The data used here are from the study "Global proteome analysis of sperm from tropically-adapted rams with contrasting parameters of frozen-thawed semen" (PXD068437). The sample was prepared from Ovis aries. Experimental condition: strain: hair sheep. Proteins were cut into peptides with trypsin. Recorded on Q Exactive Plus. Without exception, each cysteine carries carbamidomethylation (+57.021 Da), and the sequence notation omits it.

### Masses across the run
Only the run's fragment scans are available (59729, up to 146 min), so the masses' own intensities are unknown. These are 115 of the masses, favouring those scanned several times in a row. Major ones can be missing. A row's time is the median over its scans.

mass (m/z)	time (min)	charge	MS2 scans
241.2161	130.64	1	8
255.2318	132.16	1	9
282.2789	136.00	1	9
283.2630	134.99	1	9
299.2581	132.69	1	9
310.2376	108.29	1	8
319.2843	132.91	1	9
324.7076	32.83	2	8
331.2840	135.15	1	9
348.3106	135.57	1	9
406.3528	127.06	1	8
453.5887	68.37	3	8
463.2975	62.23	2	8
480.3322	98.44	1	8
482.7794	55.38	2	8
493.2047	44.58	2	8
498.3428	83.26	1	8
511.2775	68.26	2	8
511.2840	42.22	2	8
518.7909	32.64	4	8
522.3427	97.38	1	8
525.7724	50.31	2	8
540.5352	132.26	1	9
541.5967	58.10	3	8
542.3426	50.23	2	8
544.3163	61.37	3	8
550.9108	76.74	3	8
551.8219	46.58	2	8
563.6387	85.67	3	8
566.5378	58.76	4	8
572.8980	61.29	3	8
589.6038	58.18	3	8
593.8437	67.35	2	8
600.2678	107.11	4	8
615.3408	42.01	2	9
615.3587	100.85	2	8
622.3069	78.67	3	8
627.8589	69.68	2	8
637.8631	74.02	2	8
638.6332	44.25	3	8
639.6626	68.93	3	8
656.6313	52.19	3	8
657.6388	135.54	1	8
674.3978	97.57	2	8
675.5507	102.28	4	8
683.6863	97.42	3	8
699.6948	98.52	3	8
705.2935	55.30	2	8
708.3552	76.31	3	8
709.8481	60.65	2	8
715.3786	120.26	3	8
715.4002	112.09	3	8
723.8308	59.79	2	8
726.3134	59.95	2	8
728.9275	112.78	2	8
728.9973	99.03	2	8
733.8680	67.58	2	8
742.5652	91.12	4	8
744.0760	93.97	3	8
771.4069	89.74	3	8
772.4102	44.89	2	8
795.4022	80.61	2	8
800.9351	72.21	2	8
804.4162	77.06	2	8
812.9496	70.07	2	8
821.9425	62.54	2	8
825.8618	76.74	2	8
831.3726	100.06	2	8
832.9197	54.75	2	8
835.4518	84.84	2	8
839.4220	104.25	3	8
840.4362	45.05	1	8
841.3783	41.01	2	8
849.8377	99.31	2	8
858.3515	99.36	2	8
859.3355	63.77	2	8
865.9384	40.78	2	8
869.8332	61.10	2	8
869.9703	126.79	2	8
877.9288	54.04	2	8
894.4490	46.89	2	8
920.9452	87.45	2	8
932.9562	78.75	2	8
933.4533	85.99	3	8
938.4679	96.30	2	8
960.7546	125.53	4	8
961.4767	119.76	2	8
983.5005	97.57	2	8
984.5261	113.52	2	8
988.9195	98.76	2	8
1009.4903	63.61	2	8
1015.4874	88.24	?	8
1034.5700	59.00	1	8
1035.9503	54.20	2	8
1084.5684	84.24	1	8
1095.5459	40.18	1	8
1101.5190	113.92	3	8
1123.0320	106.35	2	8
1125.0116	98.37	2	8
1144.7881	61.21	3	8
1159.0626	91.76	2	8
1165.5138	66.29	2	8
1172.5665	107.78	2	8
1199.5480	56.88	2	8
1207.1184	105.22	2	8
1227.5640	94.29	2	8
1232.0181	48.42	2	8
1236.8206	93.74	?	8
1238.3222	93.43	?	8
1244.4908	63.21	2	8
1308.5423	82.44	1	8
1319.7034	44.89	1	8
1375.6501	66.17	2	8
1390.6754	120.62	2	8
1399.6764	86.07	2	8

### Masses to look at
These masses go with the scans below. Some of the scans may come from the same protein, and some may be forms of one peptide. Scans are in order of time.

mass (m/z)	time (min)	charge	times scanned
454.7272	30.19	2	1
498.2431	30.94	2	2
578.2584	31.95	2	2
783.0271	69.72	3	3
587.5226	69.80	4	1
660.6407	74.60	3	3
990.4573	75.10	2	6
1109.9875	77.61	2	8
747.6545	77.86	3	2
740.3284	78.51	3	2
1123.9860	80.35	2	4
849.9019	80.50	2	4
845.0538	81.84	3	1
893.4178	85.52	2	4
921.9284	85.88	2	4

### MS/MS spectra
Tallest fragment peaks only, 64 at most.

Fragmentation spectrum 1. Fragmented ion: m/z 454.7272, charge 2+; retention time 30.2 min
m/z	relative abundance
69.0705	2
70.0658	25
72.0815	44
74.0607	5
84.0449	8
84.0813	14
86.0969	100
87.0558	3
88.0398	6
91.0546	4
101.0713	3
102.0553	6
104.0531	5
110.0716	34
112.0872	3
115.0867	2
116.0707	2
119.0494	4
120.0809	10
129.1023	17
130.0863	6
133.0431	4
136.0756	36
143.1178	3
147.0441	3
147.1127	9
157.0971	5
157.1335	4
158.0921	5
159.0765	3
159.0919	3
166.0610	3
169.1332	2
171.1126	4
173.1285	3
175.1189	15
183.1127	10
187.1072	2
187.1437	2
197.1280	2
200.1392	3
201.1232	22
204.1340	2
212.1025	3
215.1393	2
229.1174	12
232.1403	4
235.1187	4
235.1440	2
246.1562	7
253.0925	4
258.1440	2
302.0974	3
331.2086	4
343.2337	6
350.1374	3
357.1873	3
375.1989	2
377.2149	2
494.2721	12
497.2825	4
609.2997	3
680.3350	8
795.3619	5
Matches:
1. LDADYVGR: near certain, 99%
Source protein: Binder of sperm 1 (rsvp14, B7VBV2)
Annotation:
* 175.1189 = y1+
* 232.1403 = y2+
* 331.2086 = y3+
* 494.2721 = y4+
* 609.2997 = y5+
* 680.3350 = y6+
* 795.3619 = y7+
* 229.1174 = b2+
* 158.0921 = y1-NH3+
* 201.1232 = a2+
* 129.1023 = int(VG-CO)
* 157.0971 = int(VG)
* 302.0974 = int(DAD)
* 350.1374 = int(ADY)
* 72.0815 = imm V
* 86.0969 = imm L/I
* 88.0398 = imm D
* 112.0872 = imm R-NH3
* 136.0756 = imm Y

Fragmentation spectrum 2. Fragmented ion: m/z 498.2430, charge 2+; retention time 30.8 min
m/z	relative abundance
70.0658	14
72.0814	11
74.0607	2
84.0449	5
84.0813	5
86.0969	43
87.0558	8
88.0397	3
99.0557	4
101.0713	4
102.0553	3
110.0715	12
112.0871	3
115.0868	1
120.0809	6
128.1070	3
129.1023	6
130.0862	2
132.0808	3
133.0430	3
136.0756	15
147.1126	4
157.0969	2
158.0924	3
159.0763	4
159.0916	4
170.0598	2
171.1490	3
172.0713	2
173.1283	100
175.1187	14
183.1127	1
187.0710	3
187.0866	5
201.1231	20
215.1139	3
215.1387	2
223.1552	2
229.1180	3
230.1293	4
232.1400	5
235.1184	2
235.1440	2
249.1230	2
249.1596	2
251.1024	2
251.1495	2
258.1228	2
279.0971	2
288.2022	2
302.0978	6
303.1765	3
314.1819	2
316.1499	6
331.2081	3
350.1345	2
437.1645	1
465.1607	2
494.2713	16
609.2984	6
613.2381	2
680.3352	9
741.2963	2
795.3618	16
Compared with scan 1, the neutral mass is about 87.03 Da heavier. Shared peaks include scan 1's y1+, y2+, y3+, y4+, y5+, y6+ and y7+. Shifted by that mass: scan 1's b2+ to 316.1499 (b3+ here).
Matches:
1. SLDADYVGR: near certain, 99%
Source protein: Binder of sperm 1 (rsvp14, B7VBV2)
Annotation:
* 175.1187 = y1+
* 232.1400 = y2+
* 331.2081 = y3+
* 494.2713 = y4+
* 609.2984 = y5+
* 680.3352 = y6+
* 795.3618 = y7+
* 201.1231 = b2+
* 316.1499 = b3+
* 158.0924 = y1-NH3+
* 215.1139 = y2-NH3+
* 314.1819 = y3-NH3+
* 183.1127 = b2-H2O+
* 173.1283 = a2+
* 129.1023 = int(VG-CO)
* 157.0969 = int(VG)
* 159.0763 = int(DA-CO)
* 187.0710 = int(DA)
* 229.1180 = int(LD)
* 251.1024 = int(DY-CO)
* 279.0971 = int(DY)
* 302.0978 = int(DAD)
* 350.1345 = int(ADY)
* 465.1607 = int(DADY)
* 72.0814 = imm V
* 86.0969 = imm L/I
* 88.0397 = imm D
* 112.0871 = imm R-NH3
* 136.0756 = imm Y

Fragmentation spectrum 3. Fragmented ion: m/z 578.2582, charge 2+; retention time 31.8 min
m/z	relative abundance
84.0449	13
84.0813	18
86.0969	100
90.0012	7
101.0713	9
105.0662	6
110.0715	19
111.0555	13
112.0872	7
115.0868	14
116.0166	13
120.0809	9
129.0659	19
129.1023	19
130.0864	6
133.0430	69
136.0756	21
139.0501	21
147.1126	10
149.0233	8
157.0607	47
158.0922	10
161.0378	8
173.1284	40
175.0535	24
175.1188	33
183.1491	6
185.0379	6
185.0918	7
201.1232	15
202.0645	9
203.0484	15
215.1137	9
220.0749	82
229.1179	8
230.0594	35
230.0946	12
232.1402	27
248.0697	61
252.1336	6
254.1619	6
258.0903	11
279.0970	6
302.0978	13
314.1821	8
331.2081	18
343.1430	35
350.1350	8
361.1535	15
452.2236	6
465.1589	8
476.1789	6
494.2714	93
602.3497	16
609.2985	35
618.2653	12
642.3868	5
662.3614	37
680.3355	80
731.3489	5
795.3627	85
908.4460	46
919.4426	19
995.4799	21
Against scan 2, this peptide measures about 160.03 Da heavier. Recurring here: that scan's y1+, y2+, y3+, y4+, y5+, y6+ and y7+. Shifted by that mass: scan 2's b2+ to 361.1535 (b3+ here), b3+ to 476.1789 (b4+ here).
Matches:
1. CSLDADYVGR: near certain, 99%
Source protein: Binder of sperm 1 (rsvp14, B7VBV2)
Annotation:
* 175.1188 = y1+
* 232.1402 = y2+
* 331.2081 = y3+
* 494.2714 = y4+
* 609.2985 = y5+
* 680.3355 = y6+
* 795.3627 = y7+
* 908.4460 = y8+
* 995.4799 = y9+
* 248.0697 = b2+
* 361.1535 = b3+
* 476.1789 = b4+
* 158.0922 = y1-NH3+
* 215.1137 = y2-NH3+
* 314.1821 = y3-NH3+
* 230.0594 = b2-H2O+
* 343.1430 = b3-H2O+
* 133.0430 = a1+
* 220.0749 = a2+
* 173.1284 = int(SL-CO)
* 201.1232 = int(SL)
* 229.1179 = int(LD)
* 279.0970 = int(DY)
* 302.0978 = int(DAD)
* 350.1350 = int(ADY)
* 465.1589 = int(DADY)
* 86.0969 = imm L/I
* 112.0872 = imm R-NH3
* 136.0756 = imm Y

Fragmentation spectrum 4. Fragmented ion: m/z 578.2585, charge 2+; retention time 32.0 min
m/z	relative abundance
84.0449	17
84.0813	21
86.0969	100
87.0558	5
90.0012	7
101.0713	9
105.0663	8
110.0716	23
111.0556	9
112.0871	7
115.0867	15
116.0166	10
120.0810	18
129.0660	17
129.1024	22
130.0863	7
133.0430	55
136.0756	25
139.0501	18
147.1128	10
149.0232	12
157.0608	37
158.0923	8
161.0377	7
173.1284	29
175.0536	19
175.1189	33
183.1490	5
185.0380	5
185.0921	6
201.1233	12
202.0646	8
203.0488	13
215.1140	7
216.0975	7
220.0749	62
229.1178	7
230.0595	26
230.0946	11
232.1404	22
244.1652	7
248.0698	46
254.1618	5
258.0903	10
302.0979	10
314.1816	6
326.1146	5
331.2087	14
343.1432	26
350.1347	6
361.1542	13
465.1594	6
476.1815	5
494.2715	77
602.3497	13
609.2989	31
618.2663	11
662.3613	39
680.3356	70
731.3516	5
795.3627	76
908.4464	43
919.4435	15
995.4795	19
Same precursor as scan 3 and at about the same time. The peaks in common include scan 3's y2+, y3+, y4+, y5+, y6+, y7+, y8+ and y9+.
Matches:
1. CSLDADYVGR: near certain, 99%
Source protein: Binder of sperm 1 (rsvp14, B7VBV2)
Annotation:
* 175.1189 = y1+
* 232.1404 = y2+
* 331.2087 = y3+
* 494.2715 = y4+
* 609.2989 = y5+
* 680.3356 = y6+
* 795.3627 = y7+
* 908.4464 = y8+
* 995.4795 = y9+
* 248.0698 = b2+
* 361.1542 = b3+
* 476.1815 = b4+
* 158.0923 = y1-NH3+
* 215.1140 = y2-NH3+
* 314.1816 = y3-NH3+
* 230.0595 = b2-H2O+
* 343.1432 = b3-H2O+
* 133.0430 = a1+
* 220.0749 = a2+
* 173.1284 = int(SL-CO)
* 201.1233 = int(SL)
* 229.1178 = int(LD)
* 302.0979 = int(DAD)
* 350.1347 = int(ADY)
* 465.1594 = int(DADY)
* 86.0969 = imm L/I
* 112.0871 = imm R-NH3
* 136.0756 = imm Y

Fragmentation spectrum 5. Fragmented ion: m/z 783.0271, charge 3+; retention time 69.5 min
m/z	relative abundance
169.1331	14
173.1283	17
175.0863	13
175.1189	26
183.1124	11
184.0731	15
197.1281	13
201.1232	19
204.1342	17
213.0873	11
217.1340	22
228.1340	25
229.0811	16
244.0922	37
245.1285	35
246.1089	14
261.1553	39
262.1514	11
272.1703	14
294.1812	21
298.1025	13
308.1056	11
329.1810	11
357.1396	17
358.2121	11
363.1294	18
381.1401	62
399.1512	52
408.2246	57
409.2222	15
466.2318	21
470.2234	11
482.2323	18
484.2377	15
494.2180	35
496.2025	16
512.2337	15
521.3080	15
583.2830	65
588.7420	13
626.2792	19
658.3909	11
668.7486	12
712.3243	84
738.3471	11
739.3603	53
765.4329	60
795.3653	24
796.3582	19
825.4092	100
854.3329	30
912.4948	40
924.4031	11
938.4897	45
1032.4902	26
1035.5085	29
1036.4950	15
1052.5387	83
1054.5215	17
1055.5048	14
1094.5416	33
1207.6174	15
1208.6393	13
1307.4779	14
Matches:
1. KFCSESDHANCVFPFIFGGK: near certain, 99%
Source protein: Binder of sperm 1 (rsvp14, B7VBV2)
Annotation:
* 204.1342 = y2+
* 261.1553 = y3+
* 408.2246 = y4+
* 521.3080 = y5+
* 765.4329 = y7+
* 912.4948 = y8+
* 854.3329 = b7+
* 496.2025 = b8++
* 588.7420 = b10++
* 668.7486 = b11++

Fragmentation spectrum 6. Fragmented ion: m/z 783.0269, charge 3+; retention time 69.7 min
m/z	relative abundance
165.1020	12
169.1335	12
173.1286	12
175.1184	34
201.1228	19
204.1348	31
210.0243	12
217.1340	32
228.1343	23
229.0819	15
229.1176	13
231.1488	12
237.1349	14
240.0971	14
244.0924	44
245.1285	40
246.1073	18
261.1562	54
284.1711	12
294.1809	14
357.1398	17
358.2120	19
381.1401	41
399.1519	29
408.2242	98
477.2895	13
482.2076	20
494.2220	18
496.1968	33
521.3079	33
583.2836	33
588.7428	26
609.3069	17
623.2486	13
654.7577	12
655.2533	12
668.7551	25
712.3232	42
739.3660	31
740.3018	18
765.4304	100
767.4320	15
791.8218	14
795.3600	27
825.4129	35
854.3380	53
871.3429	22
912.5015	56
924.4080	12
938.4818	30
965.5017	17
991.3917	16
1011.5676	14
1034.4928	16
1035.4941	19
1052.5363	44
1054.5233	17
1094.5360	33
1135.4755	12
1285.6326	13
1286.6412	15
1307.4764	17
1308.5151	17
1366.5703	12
Same precursor as scan 5 and at about the same time. The peaks in common include that scan's b10++, b11++, y2+, y3+, y4+, y5+, y7+ and y8+.
Matches:
1. KFCSESDHANCVFPFIFGGK: near certain, 99%
Source protein: Binder of sperm 1 (rsvp14, B7VBV2)
Annotation:
* 204.1348 = y2+
* 261.1562 = y3+
* 408.2242 = y4+
* 521.3079 = y5+
* 765.4304 = y7+
* 912.5015 = y8+
* 1011.5676 = y9+
* 1285.6326 = y11+
* 854.3380 = b7+
* 991.3917 = b8+
* 496.1968 = b8++
* 588.7428 = b10++
* 668.7551 = b11++
* 791.8218 = b13++
* 358.2120 = int(PFI)
* 1286.6412 = y11+ iso1

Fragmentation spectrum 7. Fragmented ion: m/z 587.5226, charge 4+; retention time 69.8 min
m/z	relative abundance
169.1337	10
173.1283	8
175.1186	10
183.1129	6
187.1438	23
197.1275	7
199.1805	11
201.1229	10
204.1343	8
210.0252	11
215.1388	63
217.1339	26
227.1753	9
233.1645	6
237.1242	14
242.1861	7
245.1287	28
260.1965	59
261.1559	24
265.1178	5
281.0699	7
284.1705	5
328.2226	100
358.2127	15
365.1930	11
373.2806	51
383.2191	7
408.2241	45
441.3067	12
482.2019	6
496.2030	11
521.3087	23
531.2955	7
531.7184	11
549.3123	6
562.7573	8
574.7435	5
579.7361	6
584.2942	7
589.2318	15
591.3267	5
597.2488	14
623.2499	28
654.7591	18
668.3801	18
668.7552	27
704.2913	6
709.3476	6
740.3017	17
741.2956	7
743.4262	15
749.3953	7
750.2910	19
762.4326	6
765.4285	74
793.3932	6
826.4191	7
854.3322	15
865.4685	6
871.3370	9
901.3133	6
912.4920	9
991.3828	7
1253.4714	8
The same neutral mass as scan 5, at another charge and at about the same time. Shared peaks include scan 5's b8++, b11++, y2+, y3+, y4+, y5+, y7+ and y8+.
Matches:
1. KFCSESDHANCVFPFIFGGK: near certain, 99%
Source protein: Binder of sperm 1 (rsvp14, B7VBV2)
Annotation:
* 204.1343 = y2+
* 261.1559 = y3+
* 408.2241 = y4+
* 521.3087 = y5+
* 668.3801 = y6+
* 765.4285 = y7+
* 383.2191 = y7++
* 912.4920 = y8+
* 854.3322 = b7+
* 496.2030 = b8++
* 531.7184 = b9++
* 668.7552 = b11++
* 579.7361 = b10-H2O++
* 358.2127 = int(PFI)

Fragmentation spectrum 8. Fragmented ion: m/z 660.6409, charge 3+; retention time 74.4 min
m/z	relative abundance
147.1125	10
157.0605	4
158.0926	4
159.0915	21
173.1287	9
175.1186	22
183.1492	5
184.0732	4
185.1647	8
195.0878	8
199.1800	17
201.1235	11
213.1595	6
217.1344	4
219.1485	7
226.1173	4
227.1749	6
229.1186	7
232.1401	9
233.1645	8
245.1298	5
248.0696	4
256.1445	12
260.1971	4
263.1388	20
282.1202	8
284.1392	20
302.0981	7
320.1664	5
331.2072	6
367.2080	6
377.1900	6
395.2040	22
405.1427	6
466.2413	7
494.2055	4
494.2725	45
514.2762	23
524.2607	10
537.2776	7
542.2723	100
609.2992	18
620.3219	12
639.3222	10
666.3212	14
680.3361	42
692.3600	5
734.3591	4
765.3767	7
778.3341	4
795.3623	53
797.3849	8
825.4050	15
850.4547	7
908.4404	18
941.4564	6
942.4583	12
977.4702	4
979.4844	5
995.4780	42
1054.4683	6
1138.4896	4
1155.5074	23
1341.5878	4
Compared with scan 4, the neutral mass is about 824.40 Da heavier. The peaks in common include that scan's y2+, y3+, y4+, y5+, y6+, y7+, y8+ and y9+.
Matches:
1. HGSIFPWCSLDADYVGR: near certain, 99%
Source protein: Binder of sperm 1 (rsvp14, B7VBV2)
Annotation:
* 175.1186 = y1+
* 232.1401 = y2+
* 331.2072 = y3+
* 494.2725 = y4+
* 609.2992 = y5+
* 680.3361 = y6+
* 795.3623 = y7+
* 908.4404 = y8+
* 995.4780 = y9+
* 1155.5074 = y10+
* 1341.5878 = y11+
* 195.0878 = b2+
* 282.1202 = b3+
* 395.2040 = b4+
* 542.2723 = b5+
* 639.3222 = b6+
* 320.1664 = b6++
* 825.4050 = b7+
* 158.0926 = y1-NH3+
* 778.3341 = y7-NH3+
* 977.4702 = y9-H2O+
* 1138.4896 = y10-NH3+
* 377.1900 = b4-H2O+
* 524.2607 = b5-H2O+
* 367.2080 = a4+
* 514.2762 = a5+
* 173.1287 = int(SI-CO)
* 201.1235 = int(SI)
* 217.1344 = int(FP-CO)
* 229.1186 = int(LD)
* 245.1298 = int(FP)
* 248.0696 = int(CS)
* 256.1445 = int(PW-CO)
* 263.1388 = int(YV)
* 284.1392 = int(PW)
* 302.0981 = int(DAD)
* 159.0915 = imm W

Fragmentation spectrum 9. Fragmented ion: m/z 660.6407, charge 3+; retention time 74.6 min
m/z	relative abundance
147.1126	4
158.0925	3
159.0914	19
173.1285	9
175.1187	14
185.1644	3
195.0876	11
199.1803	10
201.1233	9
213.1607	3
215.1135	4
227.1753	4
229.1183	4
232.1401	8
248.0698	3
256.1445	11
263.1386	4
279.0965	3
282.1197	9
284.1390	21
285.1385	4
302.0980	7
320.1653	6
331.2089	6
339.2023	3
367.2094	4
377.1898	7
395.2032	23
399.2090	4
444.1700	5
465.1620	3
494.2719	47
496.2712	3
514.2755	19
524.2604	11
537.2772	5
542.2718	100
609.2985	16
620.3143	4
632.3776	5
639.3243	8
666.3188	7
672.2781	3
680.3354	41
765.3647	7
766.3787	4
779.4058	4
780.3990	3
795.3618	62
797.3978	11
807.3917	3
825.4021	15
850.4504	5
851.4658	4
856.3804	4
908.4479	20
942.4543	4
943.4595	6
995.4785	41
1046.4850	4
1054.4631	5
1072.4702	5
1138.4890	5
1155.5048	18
The same precursor as scan 8 and at about the same time. Shared peaks include scan 8's y3+, y4+, y5+, y6+, y7+, y8+, y9+ and y10+.
Matches:
1. HGSIFPWCSLDADYVGR: near certain, 99%
Source protein: Binder of sperm 1 (rsvp14, B7VBV2)
Annotation:
* 175.1187 = y1+
* 232.1401 = y2+
* 331.2089 = y3+
* 494.2719 = y4+
* 609.2985 = y5+
* 680.3354 = y6+
* 795.3618 = y7+
* 908.4479 = y8+
* 995.4785 = y9+
* 1155.5048 = y10+
* 195.0876 = b2+
* 282.1197 = b3+
* 395.2032 = b4+
* 542.2718 = b5+
* 639.3243 = b6+
* 320.1653 = b6++
* 825.4021 = b7+
* 1072.4702 = b9+
* 158.0925 = y1-NH3+
* 215.1135 = y2-NH3+
* 1138.4890 = y10-NH3+
* 377.1898 = b4-H2O+
* 524.2604 = b5-H2O+
* 807.3917 = b7-H2O+
* 1054.4631 = b9-H2O+
* 367.2094 = a4+
* 514.2755 = a5+
* 173.1285 = int(SI-CO)
* 201.1233 = int(SI)
* 229.1183 = int(LD)
* 248.0698 = int(CS)
* 256.1445 = int(PW-CO)
* 263.1386 = int(YV)
* 279.0965 = int(DY)
* 284.1390 = int(PW)
* 302.0980 = int(DAD)
* 444.1700 = int(PWC)
* 465.1620 = int(DADY)
* 159.0914 = imm W

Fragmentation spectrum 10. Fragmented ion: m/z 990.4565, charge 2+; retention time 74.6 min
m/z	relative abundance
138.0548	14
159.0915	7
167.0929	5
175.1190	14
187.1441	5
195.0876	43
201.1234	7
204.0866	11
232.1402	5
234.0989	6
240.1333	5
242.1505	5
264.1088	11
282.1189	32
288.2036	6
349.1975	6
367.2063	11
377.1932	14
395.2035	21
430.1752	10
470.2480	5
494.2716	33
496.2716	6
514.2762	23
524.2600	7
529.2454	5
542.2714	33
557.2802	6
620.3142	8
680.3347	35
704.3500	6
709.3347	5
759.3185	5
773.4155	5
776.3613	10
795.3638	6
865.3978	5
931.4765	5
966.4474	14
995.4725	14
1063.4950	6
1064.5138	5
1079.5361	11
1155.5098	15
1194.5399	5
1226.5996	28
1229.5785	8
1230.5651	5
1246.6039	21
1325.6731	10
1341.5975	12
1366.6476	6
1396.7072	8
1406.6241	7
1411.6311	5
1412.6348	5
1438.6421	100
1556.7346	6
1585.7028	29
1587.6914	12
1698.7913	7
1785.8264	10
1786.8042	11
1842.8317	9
Same neutral mass as scan 9, in a different charge state and at about the same time. The peaks in common include scan 9's b5+, y1+, y2+, y4+, y6+, y7+, y9+ and y10+.
Matches:
1. HGSIFPWCSLDADYVGR: near certain, 99%
Source protein: Binder of sperm 1 (rsvp14, B7VBV2)
Annotation:
* 175.1190 = y1+
* 232.1402 = y2+
* 494.2716 = y4+
* 680.3347 = y6+
* 795.3638 = y7+
* 995.4725 = y9+
* 1155.5098 = y10+
* 1341.5975 = y11+
* 1438.6421 = y12+
* 1585.7028 = y13+
* 1698.7913 = y14+
* 1785.8264 = y15+
* 1842.8317 = y16+
* 195.0876 = b2+
* 282.1189 = b3+
* 395.2035 = b4+
* 542.2714 = b5+
* 264.1088 = b3-H2O+
* 377.1932 = b4-H2O+
* 524.2600 = b5-H2O+
* 167.0929 = a2+
* 367.2063 = a4+
* 514.2762 = a5+
* 201.1234 = int(SI)
* 159.0915 = imm W

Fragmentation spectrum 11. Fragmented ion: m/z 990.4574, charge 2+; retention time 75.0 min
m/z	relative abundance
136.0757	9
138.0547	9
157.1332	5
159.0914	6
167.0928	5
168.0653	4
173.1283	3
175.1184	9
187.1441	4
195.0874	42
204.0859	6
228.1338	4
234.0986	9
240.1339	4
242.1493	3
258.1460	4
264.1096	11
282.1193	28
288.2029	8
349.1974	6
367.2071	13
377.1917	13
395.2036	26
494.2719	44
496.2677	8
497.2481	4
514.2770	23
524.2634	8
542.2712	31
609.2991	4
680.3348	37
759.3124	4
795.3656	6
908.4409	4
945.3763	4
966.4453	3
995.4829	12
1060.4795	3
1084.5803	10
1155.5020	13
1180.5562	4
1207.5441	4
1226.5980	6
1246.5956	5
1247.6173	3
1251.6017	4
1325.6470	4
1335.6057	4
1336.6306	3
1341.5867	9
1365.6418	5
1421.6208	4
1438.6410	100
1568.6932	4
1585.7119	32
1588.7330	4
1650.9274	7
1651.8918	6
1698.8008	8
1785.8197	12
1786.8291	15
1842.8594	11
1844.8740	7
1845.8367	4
The same neutral mass as scan 9, at another charge and at about the same time. Shared peaks include scan 9's y1+, y4+, y5+, y6+, y7+, y8+, y9+ and y10+.
Matches:
1. HGSIFPWCSLDADYVGR: near certain, 99%
Source protein: Binder of sperm 1 (rsvp14, B7VBV2)
Annotation:
* 175.1184 = y1+
* 494.2719 = y4+
* 609.2991 = y5+
* 680.3348 = y6+
* 795.3656 = y7+
* 908.4409 = y8+
* 995.4829 = y9+
* 1155.5020 = y10+
* 1341.5867 = y11+
* 1438.6410 = y12+
* 1585.7119 = y13+
* 1698.8008 = y14+
* 1785.8197 = y15+
* 1842.8594 = y16+
* 195.0874 = b2+
* 282.1193 = b3+
* 395.2036 = b4+
* 542.2712 = b5+
* 1421.6208 = y12-NH3+
* 1568.6932 = y13-NH3+
* 264.1096 = b3-H2O+
* 377.1917 = b4-H2O+
* 524.2634 = b5-H2O+
* 167.0928 = a2+
* 367.2071 = a4+
* 514.2770 = a5+
* 240.1339 = int(GSI-H2O)
* 258.1460 = int(GSI)
* 759.3124 = int(PWCSLD)
* 136.0757 = imm Y
* 159.0914 = imm W
* 1786.8291 = y15+ iso1

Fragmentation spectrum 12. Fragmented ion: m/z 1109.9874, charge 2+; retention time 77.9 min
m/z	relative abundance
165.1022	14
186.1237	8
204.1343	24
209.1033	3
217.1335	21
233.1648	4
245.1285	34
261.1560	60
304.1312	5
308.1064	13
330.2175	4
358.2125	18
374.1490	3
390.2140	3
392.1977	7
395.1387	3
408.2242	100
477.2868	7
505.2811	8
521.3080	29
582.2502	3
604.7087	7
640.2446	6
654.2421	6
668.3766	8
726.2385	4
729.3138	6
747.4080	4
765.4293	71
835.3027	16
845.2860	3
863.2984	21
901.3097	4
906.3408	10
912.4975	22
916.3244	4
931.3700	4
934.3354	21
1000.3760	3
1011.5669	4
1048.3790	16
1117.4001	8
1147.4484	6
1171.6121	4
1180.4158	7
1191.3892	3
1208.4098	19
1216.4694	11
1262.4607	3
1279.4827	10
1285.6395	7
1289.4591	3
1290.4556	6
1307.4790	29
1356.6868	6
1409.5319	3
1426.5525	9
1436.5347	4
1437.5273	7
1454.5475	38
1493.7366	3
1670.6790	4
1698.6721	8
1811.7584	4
Relative to scan 6, this peptide measures about 128.10 Da lighter. Shared peaks include scan 6's y2+, y3+, y4+, y5+, y7+, y8+, y9+ and y11+. Moved by the same mass, divided by the ion's charge: scan 6's b7+ to 726.2385 (b6+ here), b8+ to 863.2984 (b7+ here), b11++ to 604.7087 (b10++ here).
Matches:
1. FCSESDHANCVFPFIFGGK: near certain, 99%
Source protein: Binder of sperm 1 (rsvp14, B7VBV2)
Annotation:
* 204.1343 = y2+
* 261.1560 = y3+
* 408.2242 = y4+
* 521.3080 = y5+
* 668.3766 = y6+
* 765.4293 = y7+
* 912.4975 = y8+
* 1011.5669 = y9+
* 1285.6395 = y11+
* 1356.6868 = y12+
* 1493.7366 = y13+
* 308.1064 = b2+
* 395.1387 = b3+
* 726.2385 = b6+
* 863.2984 = b7+
* 934.3354 = b8+
* 1048.3790 = b9+
* 1208.4098 = b10+
* 604.7087 = b10++
* 1307.4790 = b11+
* 654.2421 = b11++
* 1454.5475 = b12+
* 1698.6721 = b14+
* 1811.7584 = b15+
* 186.1237 = y2-H2O+
* 390.2140 = y4-H2O+
* 845.2860 = b7-H2O+
* 916.3244 = b8-H2O+
* 1191.3892 = b10-NH3+
* 1289.4591 = b11-H2O+
* 1290.4556 = b11-NH3+
* 1436.5347 = b12-H2O+
* 1437.5273 = b12-NH3+
* 835.3027 = a7+
* 906.3408 = a8+
* 1180.4158 = a10+
* 1279.4827 = a11+
* 1426.5525 = a12+
* 1670.6790 = a14+
* 209.1033 = int(HA)
* 217.1335 = int(FP-CO)
* 245.1285 = int(FP)
* 358.2125 = int(PFI)
* 374.1490 = int(NCV)
* 392.1977 = int(FPF)
* 505.2811 = int(FPFI)

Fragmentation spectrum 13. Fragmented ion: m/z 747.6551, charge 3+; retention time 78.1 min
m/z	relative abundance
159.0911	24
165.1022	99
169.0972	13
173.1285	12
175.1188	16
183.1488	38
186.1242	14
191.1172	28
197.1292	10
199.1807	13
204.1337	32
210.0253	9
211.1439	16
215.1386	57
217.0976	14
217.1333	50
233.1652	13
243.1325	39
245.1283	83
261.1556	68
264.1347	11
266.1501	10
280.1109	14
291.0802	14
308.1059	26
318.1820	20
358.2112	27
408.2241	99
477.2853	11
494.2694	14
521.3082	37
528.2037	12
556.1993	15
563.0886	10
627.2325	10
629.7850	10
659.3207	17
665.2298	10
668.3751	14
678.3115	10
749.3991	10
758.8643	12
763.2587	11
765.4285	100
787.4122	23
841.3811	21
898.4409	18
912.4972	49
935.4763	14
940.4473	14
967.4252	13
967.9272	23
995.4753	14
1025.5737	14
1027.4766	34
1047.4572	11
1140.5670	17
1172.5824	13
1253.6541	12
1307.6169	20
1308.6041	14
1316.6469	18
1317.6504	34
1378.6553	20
Matches: no reliable match

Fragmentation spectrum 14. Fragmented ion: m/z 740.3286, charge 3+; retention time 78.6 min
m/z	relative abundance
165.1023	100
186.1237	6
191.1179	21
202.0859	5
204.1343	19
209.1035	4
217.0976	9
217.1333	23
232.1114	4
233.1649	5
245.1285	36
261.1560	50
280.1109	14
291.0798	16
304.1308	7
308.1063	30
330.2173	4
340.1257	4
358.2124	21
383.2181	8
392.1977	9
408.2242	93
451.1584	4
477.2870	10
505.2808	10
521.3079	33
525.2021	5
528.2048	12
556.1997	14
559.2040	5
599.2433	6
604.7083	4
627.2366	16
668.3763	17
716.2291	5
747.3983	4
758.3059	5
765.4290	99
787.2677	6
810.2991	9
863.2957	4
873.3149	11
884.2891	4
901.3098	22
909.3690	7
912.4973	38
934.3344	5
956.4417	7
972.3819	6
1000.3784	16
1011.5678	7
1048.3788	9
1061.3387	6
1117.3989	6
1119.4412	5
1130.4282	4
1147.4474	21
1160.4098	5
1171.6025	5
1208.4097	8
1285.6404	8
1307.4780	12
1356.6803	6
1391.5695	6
Same neutral mass as scan 12, at another charge. Recurring here: that scan's y4+, y5+, y6+, y7+, y8+, y9+, y11+ and y12+.
Matches:
1. FCSESDHANCVFPFIFGGK: near certain, 99%
Source protein: Binder of sperm 1 (rsvp14, B7VBV2)
Annotation:
* 204.1343 = y2+
* 261.1560 = y3+
* 408.2242 = y4+
* 521.3079 = y5+
* 668.3763 = y6+
* 765.4290 = y7+
* 383.2181 = y7++
* 912.4973 = y8+
* 1011.5678 = y9+
* 1171.6025 = y10+
* 1285.6404 = y11+
* 1356.6803 = y12+
* 956.4417 = y17++
* 308.1063 = b2+
* 863.2957 = b7+
* 934.3344 = b8+
* 1048.3788 = b9+
* 1208.4097 = b10+
* 604.7083 = b10++
* 1307.4780 = b11+
* 186.1237 = y2-H2O+
* 280.1109 = a2+
* 209.1035 = int(HA)
* 217.1333 = int(FP-CO)
* 245.1285 = int(FP)
* 340.1257 = int(SDH)
* 358.2124 = int(PFI)
* 392.1977 = int(FPF)
* 505.2808 = int(FPFI)

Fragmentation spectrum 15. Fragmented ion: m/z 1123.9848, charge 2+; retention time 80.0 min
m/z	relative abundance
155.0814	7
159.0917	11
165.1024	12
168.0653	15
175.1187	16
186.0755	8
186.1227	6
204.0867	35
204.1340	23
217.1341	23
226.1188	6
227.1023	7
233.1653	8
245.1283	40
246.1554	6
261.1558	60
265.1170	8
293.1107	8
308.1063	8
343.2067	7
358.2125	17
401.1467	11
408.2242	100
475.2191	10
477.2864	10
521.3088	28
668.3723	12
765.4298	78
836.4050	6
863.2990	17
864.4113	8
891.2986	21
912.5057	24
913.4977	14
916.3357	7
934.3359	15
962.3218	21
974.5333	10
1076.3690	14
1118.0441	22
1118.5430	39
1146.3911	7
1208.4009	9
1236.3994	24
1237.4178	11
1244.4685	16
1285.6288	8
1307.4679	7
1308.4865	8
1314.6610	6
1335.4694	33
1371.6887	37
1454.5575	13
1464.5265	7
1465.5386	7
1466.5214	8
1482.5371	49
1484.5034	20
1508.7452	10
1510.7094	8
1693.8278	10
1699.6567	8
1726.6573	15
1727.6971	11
Matches:
1. FCS[Formyl]ESDHANCVFPFIFGGK: toss-up, 40%
2. FCSES[Formyl]DHANCVFPFIFGGK: toss-up, 40%
Localization is not certain.
Source protein: Binder of sperm 1 (rsvp14, B7VBV2)
Annotation for the first candidate:
* 204.1340 = y2+
* 261.1558 = y3+
* 408.2242 = y4+
* 521.3088 = y5+
* 668.3723 = y6+
* 765.4298 = y7+
* 912.5057 = y8+
* 1285.6288 = y11+
* 308.1063 = b2+
* 891.2986 = b7+
* 962.3218 = b8+
* 1076.3690 = b9+
* 1236.3994 = b10+
* 1335.4694 = b11+
* 1482.5371 = b12+
* 1726.6573 = b14+
* 186.1227 = y2-H2O+
* 1464.5265 = b12-H2O+
* 863.2990 = a7+
* 934.3359 = a8+
* 1208.4009 = a10+
* 1307.4679 = a11+
* 217.1341 = int(FP-CO)
* 245.1283 = int(FP)
* 358.2125 = int(PFI)
* 1465.5386 = b12-H2O+ iso1

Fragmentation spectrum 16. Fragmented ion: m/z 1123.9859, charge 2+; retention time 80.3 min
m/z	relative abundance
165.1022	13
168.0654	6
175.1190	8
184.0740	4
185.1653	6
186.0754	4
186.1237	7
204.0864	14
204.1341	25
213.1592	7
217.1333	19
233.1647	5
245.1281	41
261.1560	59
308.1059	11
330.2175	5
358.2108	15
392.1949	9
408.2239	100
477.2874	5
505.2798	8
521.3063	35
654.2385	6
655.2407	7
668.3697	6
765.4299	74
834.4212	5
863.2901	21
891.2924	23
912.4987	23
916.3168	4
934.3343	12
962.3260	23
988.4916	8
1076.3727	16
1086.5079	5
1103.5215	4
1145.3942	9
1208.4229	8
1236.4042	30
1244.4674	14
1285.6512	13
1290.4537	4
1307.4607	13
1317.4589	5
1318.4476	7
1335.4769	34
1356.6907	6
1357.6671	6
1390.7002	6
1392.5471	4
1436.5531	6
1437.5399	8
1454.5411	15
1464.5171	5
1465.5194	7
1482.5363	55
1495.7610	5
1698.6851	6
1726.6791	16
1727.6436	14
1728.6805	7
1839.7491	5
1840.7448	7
Matches:
1. FCS[Formyl]ESDHANCVFPFIFGGK: toss-up, 45%
2. FCSES[Formyl]DHANCVFPFIFGGK: toss-up, 45%
Localization is not certain.
Source protein: Binder of sperm 1 (rsvp14, B7VBV2)
Annotation for the first candidate:
* 204.1341 = y2+
* 261.1560 = y3+
* 408.2239 = y4+
* 521.3063 = y5+
* 668.3697 = y6+
* 765.4299 = y7+
* 912.4987 = y8+
* 1285.6512 = y11+
* 1356.6907 = y12+
* 308.1059 = b2+
* 891.2924 = b7+
* 962.3260 = b8+
* 1076.3727 = b9+
* 1236.4042 = b10+
* 1335.4769 = b11+
* 1482.5363 = b12+
* 1726.6791 = b14+
* 1839.7491 = b15+
* 186.1237 = y2-H2O+
* 1317.4589 = b11-H2O+
* 1318.4476 = b11-NH3+
* 1464.5171 = b12-H2O+
* 1465.5194 = b12-NH3+
* 934.3343 = a8+
* 1454.5411 = a12+
* 217.1333 = int(FP-CO)
* 245.1281 = int(FP)
* 358.2108 = int(PFI)
* 392.1949 = int(FPF)
* 505.2798 = int(FPFI)
* 1840.7448 = b15+ iso1

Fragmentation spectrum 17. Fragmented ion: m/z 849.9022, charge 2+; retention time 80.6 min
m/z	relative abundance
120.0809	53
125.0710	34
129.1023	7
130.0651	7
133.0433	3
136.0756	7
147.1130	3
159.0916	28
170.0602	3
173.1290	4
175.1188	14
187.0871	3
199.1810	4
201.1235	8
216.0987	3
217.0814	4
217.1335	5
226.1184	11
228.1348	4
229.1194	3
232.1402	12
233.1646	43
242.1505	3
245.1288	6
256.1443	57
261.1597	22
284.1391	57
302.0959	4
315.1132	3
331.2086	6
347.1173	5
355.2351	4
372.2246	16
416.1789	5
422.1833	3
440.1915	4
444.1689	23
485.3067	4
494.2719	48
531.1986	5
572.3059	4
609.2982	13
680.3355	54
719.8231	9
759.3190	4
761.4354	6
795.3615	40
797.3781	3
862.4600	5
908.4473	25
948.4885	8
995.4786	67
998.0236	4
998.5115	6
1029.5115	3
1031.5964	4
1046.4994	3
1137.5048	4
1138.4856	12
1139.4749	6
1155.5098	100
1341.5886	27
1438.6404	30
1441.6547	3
Compared with scan 10, the neutral mass is about 281.11 Da lighter. The peaks in common include scan 10's y2+, y4+, y6+, y7+, y9+, y10+, y11+ and y12+. Shifted by that mass: scan 10's b5+ to 261.1597 (b2+ here).
Matches:
1. IFPWCSLDADYVGR: near certain, 99%
Source protein: Binder of sperm 1 (rsvp14, B7VBV2)
Annotation:
* 175.1188 = y1+
* 232.1402 = y2+
* 331.2086 = y3+
* 494.2719 = y4+
* 609.2982 = y5+
* 680.3355 = y6+
* 795.3615 = y7+
* 908.4473 = y8+
* 995.4786 = y9+
* 1155.5098 = y10+
* 1341.5886 = y11+
* 1438.6404 = y12+
* 719.8231 = y12++
* 261.1597 = b2+
* 1137.5048 = y10-H2O+
* 1138.4856 = y10-NH3+
* 233.1646 = a2+
* 173.1290 = int(SL-CO)
* 201.1235 = int(SL)
* 217.1335 = int(FP-CO)
* 229.1194 = int(LD)
* 245.1288 = int(FP)
* 256.1443 = int(PW-CO)
* 284.1391 = int(PW)
* 302.0959 = int(DAD)
* 347.1173 = int(WC)
* 444.1689 = int(PWC)
* 531.1986 = int(PWCS)
* 120.0809 = imm F
* 133.0433 = imm C(cam)
* 136.0756 = imm Y
* 159.0916 = imm W

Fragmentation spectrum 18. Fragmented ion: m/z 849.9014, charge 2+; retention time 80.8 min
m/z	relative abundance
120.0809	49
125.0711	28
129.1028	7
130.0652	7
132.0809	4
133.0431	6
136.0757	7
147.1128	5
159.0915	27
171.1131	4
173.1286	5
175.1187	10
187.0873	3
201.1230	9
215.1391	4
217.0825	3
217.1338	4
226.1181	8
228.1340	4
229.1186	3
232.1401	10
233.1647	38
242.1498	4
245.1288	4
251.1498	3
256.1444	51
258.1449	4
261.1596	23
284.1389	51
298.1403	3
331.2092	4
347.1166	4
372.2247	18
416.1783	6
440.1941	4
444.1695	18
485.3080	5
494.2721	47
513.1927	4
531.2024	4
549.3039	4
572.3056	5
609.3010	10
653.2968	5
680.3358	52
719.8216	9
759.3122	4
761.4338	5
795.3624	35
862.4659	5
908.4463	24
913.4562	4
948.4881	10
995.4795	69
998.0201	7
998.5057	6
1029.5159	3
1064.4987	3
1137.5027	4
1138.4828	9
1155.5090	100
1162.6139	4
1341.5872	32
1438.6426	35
Same precursor as scan 17 and at about the same time. Recurring here: scan 17's y6+, y7+, y8+, y9+, y10+, y11+, y12+ and y12++.
Matches:
1. IFPWCSLDADYVGR: near certain, 99%
Source protein: Binder of sperm 1 (rsvp14, B7VBV2)
Annotation:
* 175.1187 = y1+
* 232.1401 = y2+
* 331.2092 = y3+
* 494.2721 = y4+
* 609.3010 = y5+
* 680.3358 = y6+
* 795.3624 = y7+
* 908.4463 = y8+
* 995.4795 = y9+
* 1155.5090 = y10+
* 1341.5872 = y11+
* 1438.6426 = y12+
* 719.8216 = y12++
* 261.1596 = b2+
* 1137.5027 = y10-H2O+
* 1138.4828 = y10-NH3+
* 233.1647 = a2+
* 173.1286 = int(SL-CO)
* 201.1230 = int(SL)
* 217.1338 = int(FP-CO)
* 229.1186 = int(LD)
* 245.1288 = int(FP)
* 256.1444 = int(PW-CO)
* 284.1389 = int(PW)
* 347.1166 = int(WC)
* 444.1695 = int(PWC)
* 531.2024 = int(PWCS)
* 759.3122 = int(PWCSLD)
* 120.0809 = imm F
* 133.0431 = imm C(cam)
* 136.0757 = imm Y
* 159.0915 = imm W

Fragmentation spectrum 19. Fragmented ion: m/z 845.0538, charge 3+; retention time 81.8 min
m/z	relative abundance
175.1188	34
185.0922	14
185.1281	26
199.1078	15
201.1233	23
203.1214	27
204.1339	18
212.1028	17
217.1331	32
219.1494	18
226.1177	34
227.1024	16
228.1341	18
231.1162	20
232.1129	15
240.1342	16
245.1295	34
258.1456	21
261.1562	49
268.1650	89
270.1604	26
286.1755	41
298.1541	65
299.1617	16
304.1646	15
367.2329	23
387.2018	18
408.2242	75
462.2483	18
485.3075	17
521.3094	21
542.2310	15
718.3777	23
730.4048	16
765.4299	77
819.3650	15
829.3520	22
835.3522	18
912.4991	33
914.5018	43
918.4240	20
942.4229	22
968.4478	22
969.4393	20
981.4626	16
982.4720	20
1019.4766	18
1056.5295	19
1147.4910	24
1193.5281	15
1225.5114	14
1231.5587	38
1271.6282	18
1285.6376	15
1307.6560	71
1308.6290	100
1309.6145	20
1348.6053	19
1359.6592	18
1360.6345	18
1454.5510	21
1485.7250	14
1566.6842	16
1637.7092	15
Against scan 7, this peptide measures about 186.08 Da heavier. Shared peaks include scan 7's y2+, y3+, y4+, y5+, y7+ and y8+.
Matches:
1. WKFCSESDHANCVFPFIFGGK: very likely, 90%
Source protein: Binder of sperm 1 (rsvp14, B7VBV2)
Annotation:
* 204.1339 = y2+
* 261.1562 = y3+
* 408.2242 = y4+
* 521.3094 = y5+
* 765.4299 = y7+
* 912.4991 = y8+
* 1285.6376 = y11+
* 462.2483 = b3+
* 298.1541 = b2-NH3+

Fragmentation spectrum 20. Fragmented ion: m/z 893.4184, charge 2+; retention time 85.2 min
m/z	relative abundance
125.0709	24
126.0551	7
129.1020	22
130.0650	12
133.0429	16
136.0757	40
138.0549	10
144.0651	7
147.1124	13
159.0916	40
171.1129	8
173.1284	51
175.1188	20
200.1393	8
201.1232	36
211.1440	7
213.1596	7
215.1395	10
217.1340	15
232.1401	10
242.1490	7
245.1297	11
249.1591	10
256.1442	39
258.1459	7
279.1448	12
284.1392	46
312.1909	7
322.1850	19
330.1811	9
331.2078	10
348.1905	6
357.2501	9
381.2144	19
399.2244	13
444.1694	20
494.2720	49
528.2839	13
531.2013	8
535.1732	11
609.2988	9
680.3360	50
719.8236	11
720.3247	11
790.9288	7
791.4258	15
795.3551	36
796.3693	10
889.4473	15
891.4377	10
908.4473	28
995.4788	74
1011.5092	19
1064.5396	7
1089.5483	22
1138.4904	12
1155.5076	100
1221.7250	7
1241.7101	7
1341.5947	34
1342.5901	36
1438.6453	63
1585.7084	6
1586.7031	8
Compared with scan 17, this peptide measures about 87.03 Da heavier. Shared peaks include scan 17's y6+, y7+, y8+, y9+, y10+, y11+, y12+ and y12++. Shifted by that mass: scan 17's b2+ to 348.1905 (b3+ here).
Matches:
1. SIFPWCSLDADYVGR: near certain, 99%
Source protein: Binder of sperm 1 (rsvp14, B7VBV2)
Annotation:
* 175.1188 = y1+
* 232.1401 = y2+
* 331.2078 = y3+
* 494.2720 = y4+
* 609.2988 = y5+
* 680.3360 = y6+
* 795.3551 = y7+
* 908.4473 = y8+
* 995.4788 = y9+
* 1155.5076 = y10+
* 1341.5947 = y11+
* 1438.6453 = y12+
* 719.8236 = y12++
* 1585.7084 = y13+
* 201.1232 = b2+
* 348.1905 = b3+
* 1138.4904 = y10-NH3+
* 330.1811 = b3-H2O+
* 173.1284 = a2+
* 217.1340 = int(FP-CO)
* 245.1297 = int(FP)
* 256.1442 = int(PW-CO)
* 284.1392 = int(PW)
* 444.1694 = int(PWC)
* 531.2013 = int(PWCS)
* 133.0429 = imm C(cam)
* 136.0757 = imm Y
* 159.0916 = imm W
* 720.3247 = y12++ iso1
* 1342.5901 = y11+ iso1
* 1586.7031 = y13+ iso1

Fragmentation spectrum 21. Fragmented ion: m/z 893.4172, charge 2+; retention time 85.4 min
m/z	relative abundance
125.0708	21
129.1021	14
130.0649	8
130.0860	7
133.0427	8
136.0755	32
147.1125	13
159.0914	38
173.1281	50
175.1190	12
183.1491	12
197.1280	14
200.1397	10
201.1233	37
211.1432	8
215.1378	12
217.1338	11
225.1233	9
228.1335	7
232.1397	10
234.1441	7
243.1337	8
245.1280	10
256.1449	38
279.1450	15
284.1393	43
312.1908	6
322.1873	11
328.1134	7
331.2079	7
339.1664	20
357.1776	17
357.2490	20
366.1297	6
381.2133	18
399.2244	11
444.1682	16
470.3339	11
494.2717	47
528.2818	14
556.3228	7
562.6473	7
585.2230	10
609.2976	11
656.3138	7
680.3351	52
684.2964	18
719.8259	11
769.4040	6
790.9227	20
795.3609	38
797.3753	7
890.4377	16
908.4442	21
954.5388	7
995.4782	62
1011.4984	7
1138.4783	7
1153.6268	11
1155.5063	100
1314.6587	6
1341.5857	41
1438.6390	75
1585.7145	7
The same precursor as scan 20 and at about the same time. Shared peaks include that scan's y7+, y8+, y9+, y10+, y11+, y12+, y12++ and y13+.
Matches:
1. SIFPWCSLDADYVGR: near certain, 99%
Source protein: Binder of sperm 1 (rsvp14, B7VBV2)
Annotation:
* 175.1190 = y1+
* 232.1397 = y2+
* 331.2079 = y3+
* 494.2717 = y4+
* 609.2976 = y5+
* 680.3351 = y6+
* 795.3609 = y7+
* 908.4442 = y8+
* 995.4782 = y9+
* 1155.5063 = y10+
* 1341.5857 = y11+
* 1438.6390 = y12+
* 719.8259 = y12++
* 1585.7145 = y13+
* 201.1233 = b2+
* 890.4377 = y8-H2O+
* 1138.4783 = y10-NH3+
* 173.1281 = a2+
* 217.1338 = int(FP-CO)
* 245.1280 = int(FP)
* 256.1449 = int(PW-CO)
* 284.1393 = int(PW)
* 444.1682 = int(PWC)
* 133.0427 = imm C(cam)
* 136.0755 = imm Y
* 159.0914 = imm W

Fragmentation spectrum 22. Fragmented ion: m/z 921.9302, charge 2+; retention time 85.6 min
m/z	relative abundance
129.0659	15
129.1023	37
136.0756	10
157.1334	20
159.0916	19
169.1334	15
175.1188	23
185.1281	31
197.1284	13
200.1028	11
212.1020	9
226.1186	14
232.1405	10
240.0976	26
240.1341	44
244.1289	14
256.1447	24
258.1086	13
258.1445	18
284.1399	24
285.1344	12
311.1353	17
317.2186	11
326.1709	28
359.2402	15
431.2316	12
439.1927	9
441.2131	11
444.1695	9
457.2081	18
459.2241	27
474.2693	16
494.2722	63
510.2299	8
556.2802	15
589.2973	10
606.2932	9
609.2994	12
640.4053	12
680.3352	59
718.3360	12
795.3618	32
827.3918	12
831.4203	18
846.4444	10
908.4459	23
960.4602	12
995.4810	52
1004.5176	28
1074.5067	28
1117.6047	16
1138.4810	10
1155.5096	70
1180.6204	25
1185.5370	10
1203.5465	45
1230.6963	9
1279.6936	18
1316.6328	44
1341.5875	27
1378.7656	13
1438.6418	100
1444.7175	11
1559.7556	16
Compared with scan 20, the neutral mass is about 57.02 Da heavier. Shared peaks include that scan's y5+, y6+, y7+, y8+, y9+, y10+, y11+ and y12+. Moved by the same mass: that scan's b2+ to 258.1445 (b3+ here).
Matches:
1. GSIFPWCSLDADYVGR: near certain, 99%
Source protein: Binder of sperm 1 (rsvp14, B7VBV2)
Annotation:
* 175.1188 = y1+
* 232.1405 = y2+
* 494.2722 = y4+
* 609.2994 = y5+
* 680.3352 = y6+
* 795.3618 = y7+
* 908.4459 = y8+
* 995.4810 = y9+
* 1155.5096 = y10+
* 1341.5875 = y11+
* 1438.6418 = y12+
* 258.1445 = b3+
* 1138.4810 = y10-NH3+
* 240.1341 = b3-H2O+
* 256.1447 = int(PW-CO)
* 284.1399 = int(PW)
* 444.1695 = int(PWC)
* 136.0756 = imm Y
* 159.0916 = imm W

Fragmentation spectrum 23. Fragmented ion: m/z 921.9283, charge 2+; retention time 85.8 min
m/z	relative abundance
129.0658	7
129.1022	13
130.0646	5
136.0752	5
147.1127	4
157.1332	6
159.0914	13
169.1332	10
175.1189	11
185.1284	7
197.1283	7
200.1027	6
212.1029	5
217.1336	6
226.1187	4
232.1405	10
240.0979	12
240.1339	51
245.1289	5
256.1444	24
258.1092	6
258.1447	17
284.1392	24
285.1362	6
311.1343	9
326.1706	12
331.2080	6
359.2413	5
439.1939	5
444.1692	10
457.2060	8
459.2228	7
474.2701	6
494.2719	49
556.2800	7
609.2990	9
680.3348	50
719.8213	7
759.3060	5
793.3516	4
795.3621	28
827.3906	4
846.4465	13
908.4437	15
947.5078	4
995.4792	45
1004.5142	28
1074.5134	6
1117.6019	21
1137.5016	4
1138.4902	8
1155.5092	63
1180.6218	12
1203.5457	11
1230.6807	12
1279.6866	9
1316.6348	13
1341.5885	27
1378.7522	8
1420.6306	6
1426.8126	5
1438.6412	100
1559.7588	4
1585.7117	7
The same precursor as scan 22 and at about the same time. Shared peaks include that scan's y5+, y6+, y7+, y8+, y9+, y10+, y11+ and y12+.
Matches:
1. GSIFPWCSLDADYVGR: near certain, 99%
Source protein: Binder of sperm 1 (rsvp14, B7VBV2)
Annotation:
* 175.1189 = y1+
* 232.1405 = y2+
* 331.2080 = y3+
* 494.2719 = y4+
* 609.2990 = y5+
* 680.3348 = y6+
* 795.3621 = y7+
* 908.4437 = y8+
* 995.4792 = y9+
* 1155.5092 = y10+
* 1341.5885 = y11+
* 1438.6412 = y12+
* 719.8213 = y12++
* 1585.7117 = y13+
* 793.3516 = y13++
* 258.1447 = b3+
* 1137.5016 = y10-H2O+
* 1138.4902 = y10-NH3+
* 1420.6306 = y12-H2O+
* 240.1339 = b3-H2O+
* 217.1336 = int(FP-CO)
* 245.1289 = int(FP)
* 256.1444 = int(PW-CO)
* 284.1392 = int(PW)
* 444.1692 = int(PWC)
* 136.0752 = imm Y
* 159.0914 = imm W

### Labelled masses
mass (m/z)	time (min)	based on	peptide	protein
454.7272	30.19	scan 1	LDADYVGR	rsvp14
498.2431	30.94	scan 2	SLDADYVGR	rsvp14
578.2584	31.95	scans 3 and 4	CSLDADYVGR	rsvp14
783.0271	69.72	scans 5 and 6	KFCSESDHANCVFPFIFGGK	rsvp14
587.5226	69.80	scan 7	KFCSESDHANCVFPFIFGGK	rsvp14
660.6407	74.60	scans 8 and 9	HGSIFPWCSLDADYVGR	rsvp14
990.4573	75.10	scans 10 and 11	HGSIFPWCSLDADYVGR	rsvp14
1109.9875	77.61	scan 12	FCSESDHANCVFPFIFGGK	rsvp14
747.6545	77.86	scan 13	not assigned	-
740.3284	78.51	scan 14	FCSESDHANCVFPFIFGGK	rsvp14
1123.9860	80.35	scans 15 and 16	FCS[Formyl]ESDHANCVFPFIFGGK (site uncertain)	rsvp14
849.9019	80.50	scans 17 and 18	IFPWCSLDADYVGR	rsvp14
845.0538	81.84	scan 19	WKFCSESDHANCVFPFIFGGK	rsvp14
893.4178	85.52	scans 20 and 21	SIFPWCSLDADYVGR	rsvp14
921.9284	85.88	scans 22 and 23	GSIFPWCSLDADYVGR	rsvp14

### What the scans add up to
- Scans 1, 2, 3, 4, 5, 6, 7, 8, 9, 10, 11, 12, 14, 15, 16, 17, 18, 19, 20, 21, 22 and 23: 10 peptides of Binder of sperm 1 (rsvp14, B7VBV2). These scans cover residues 61-98 of its 129 residues.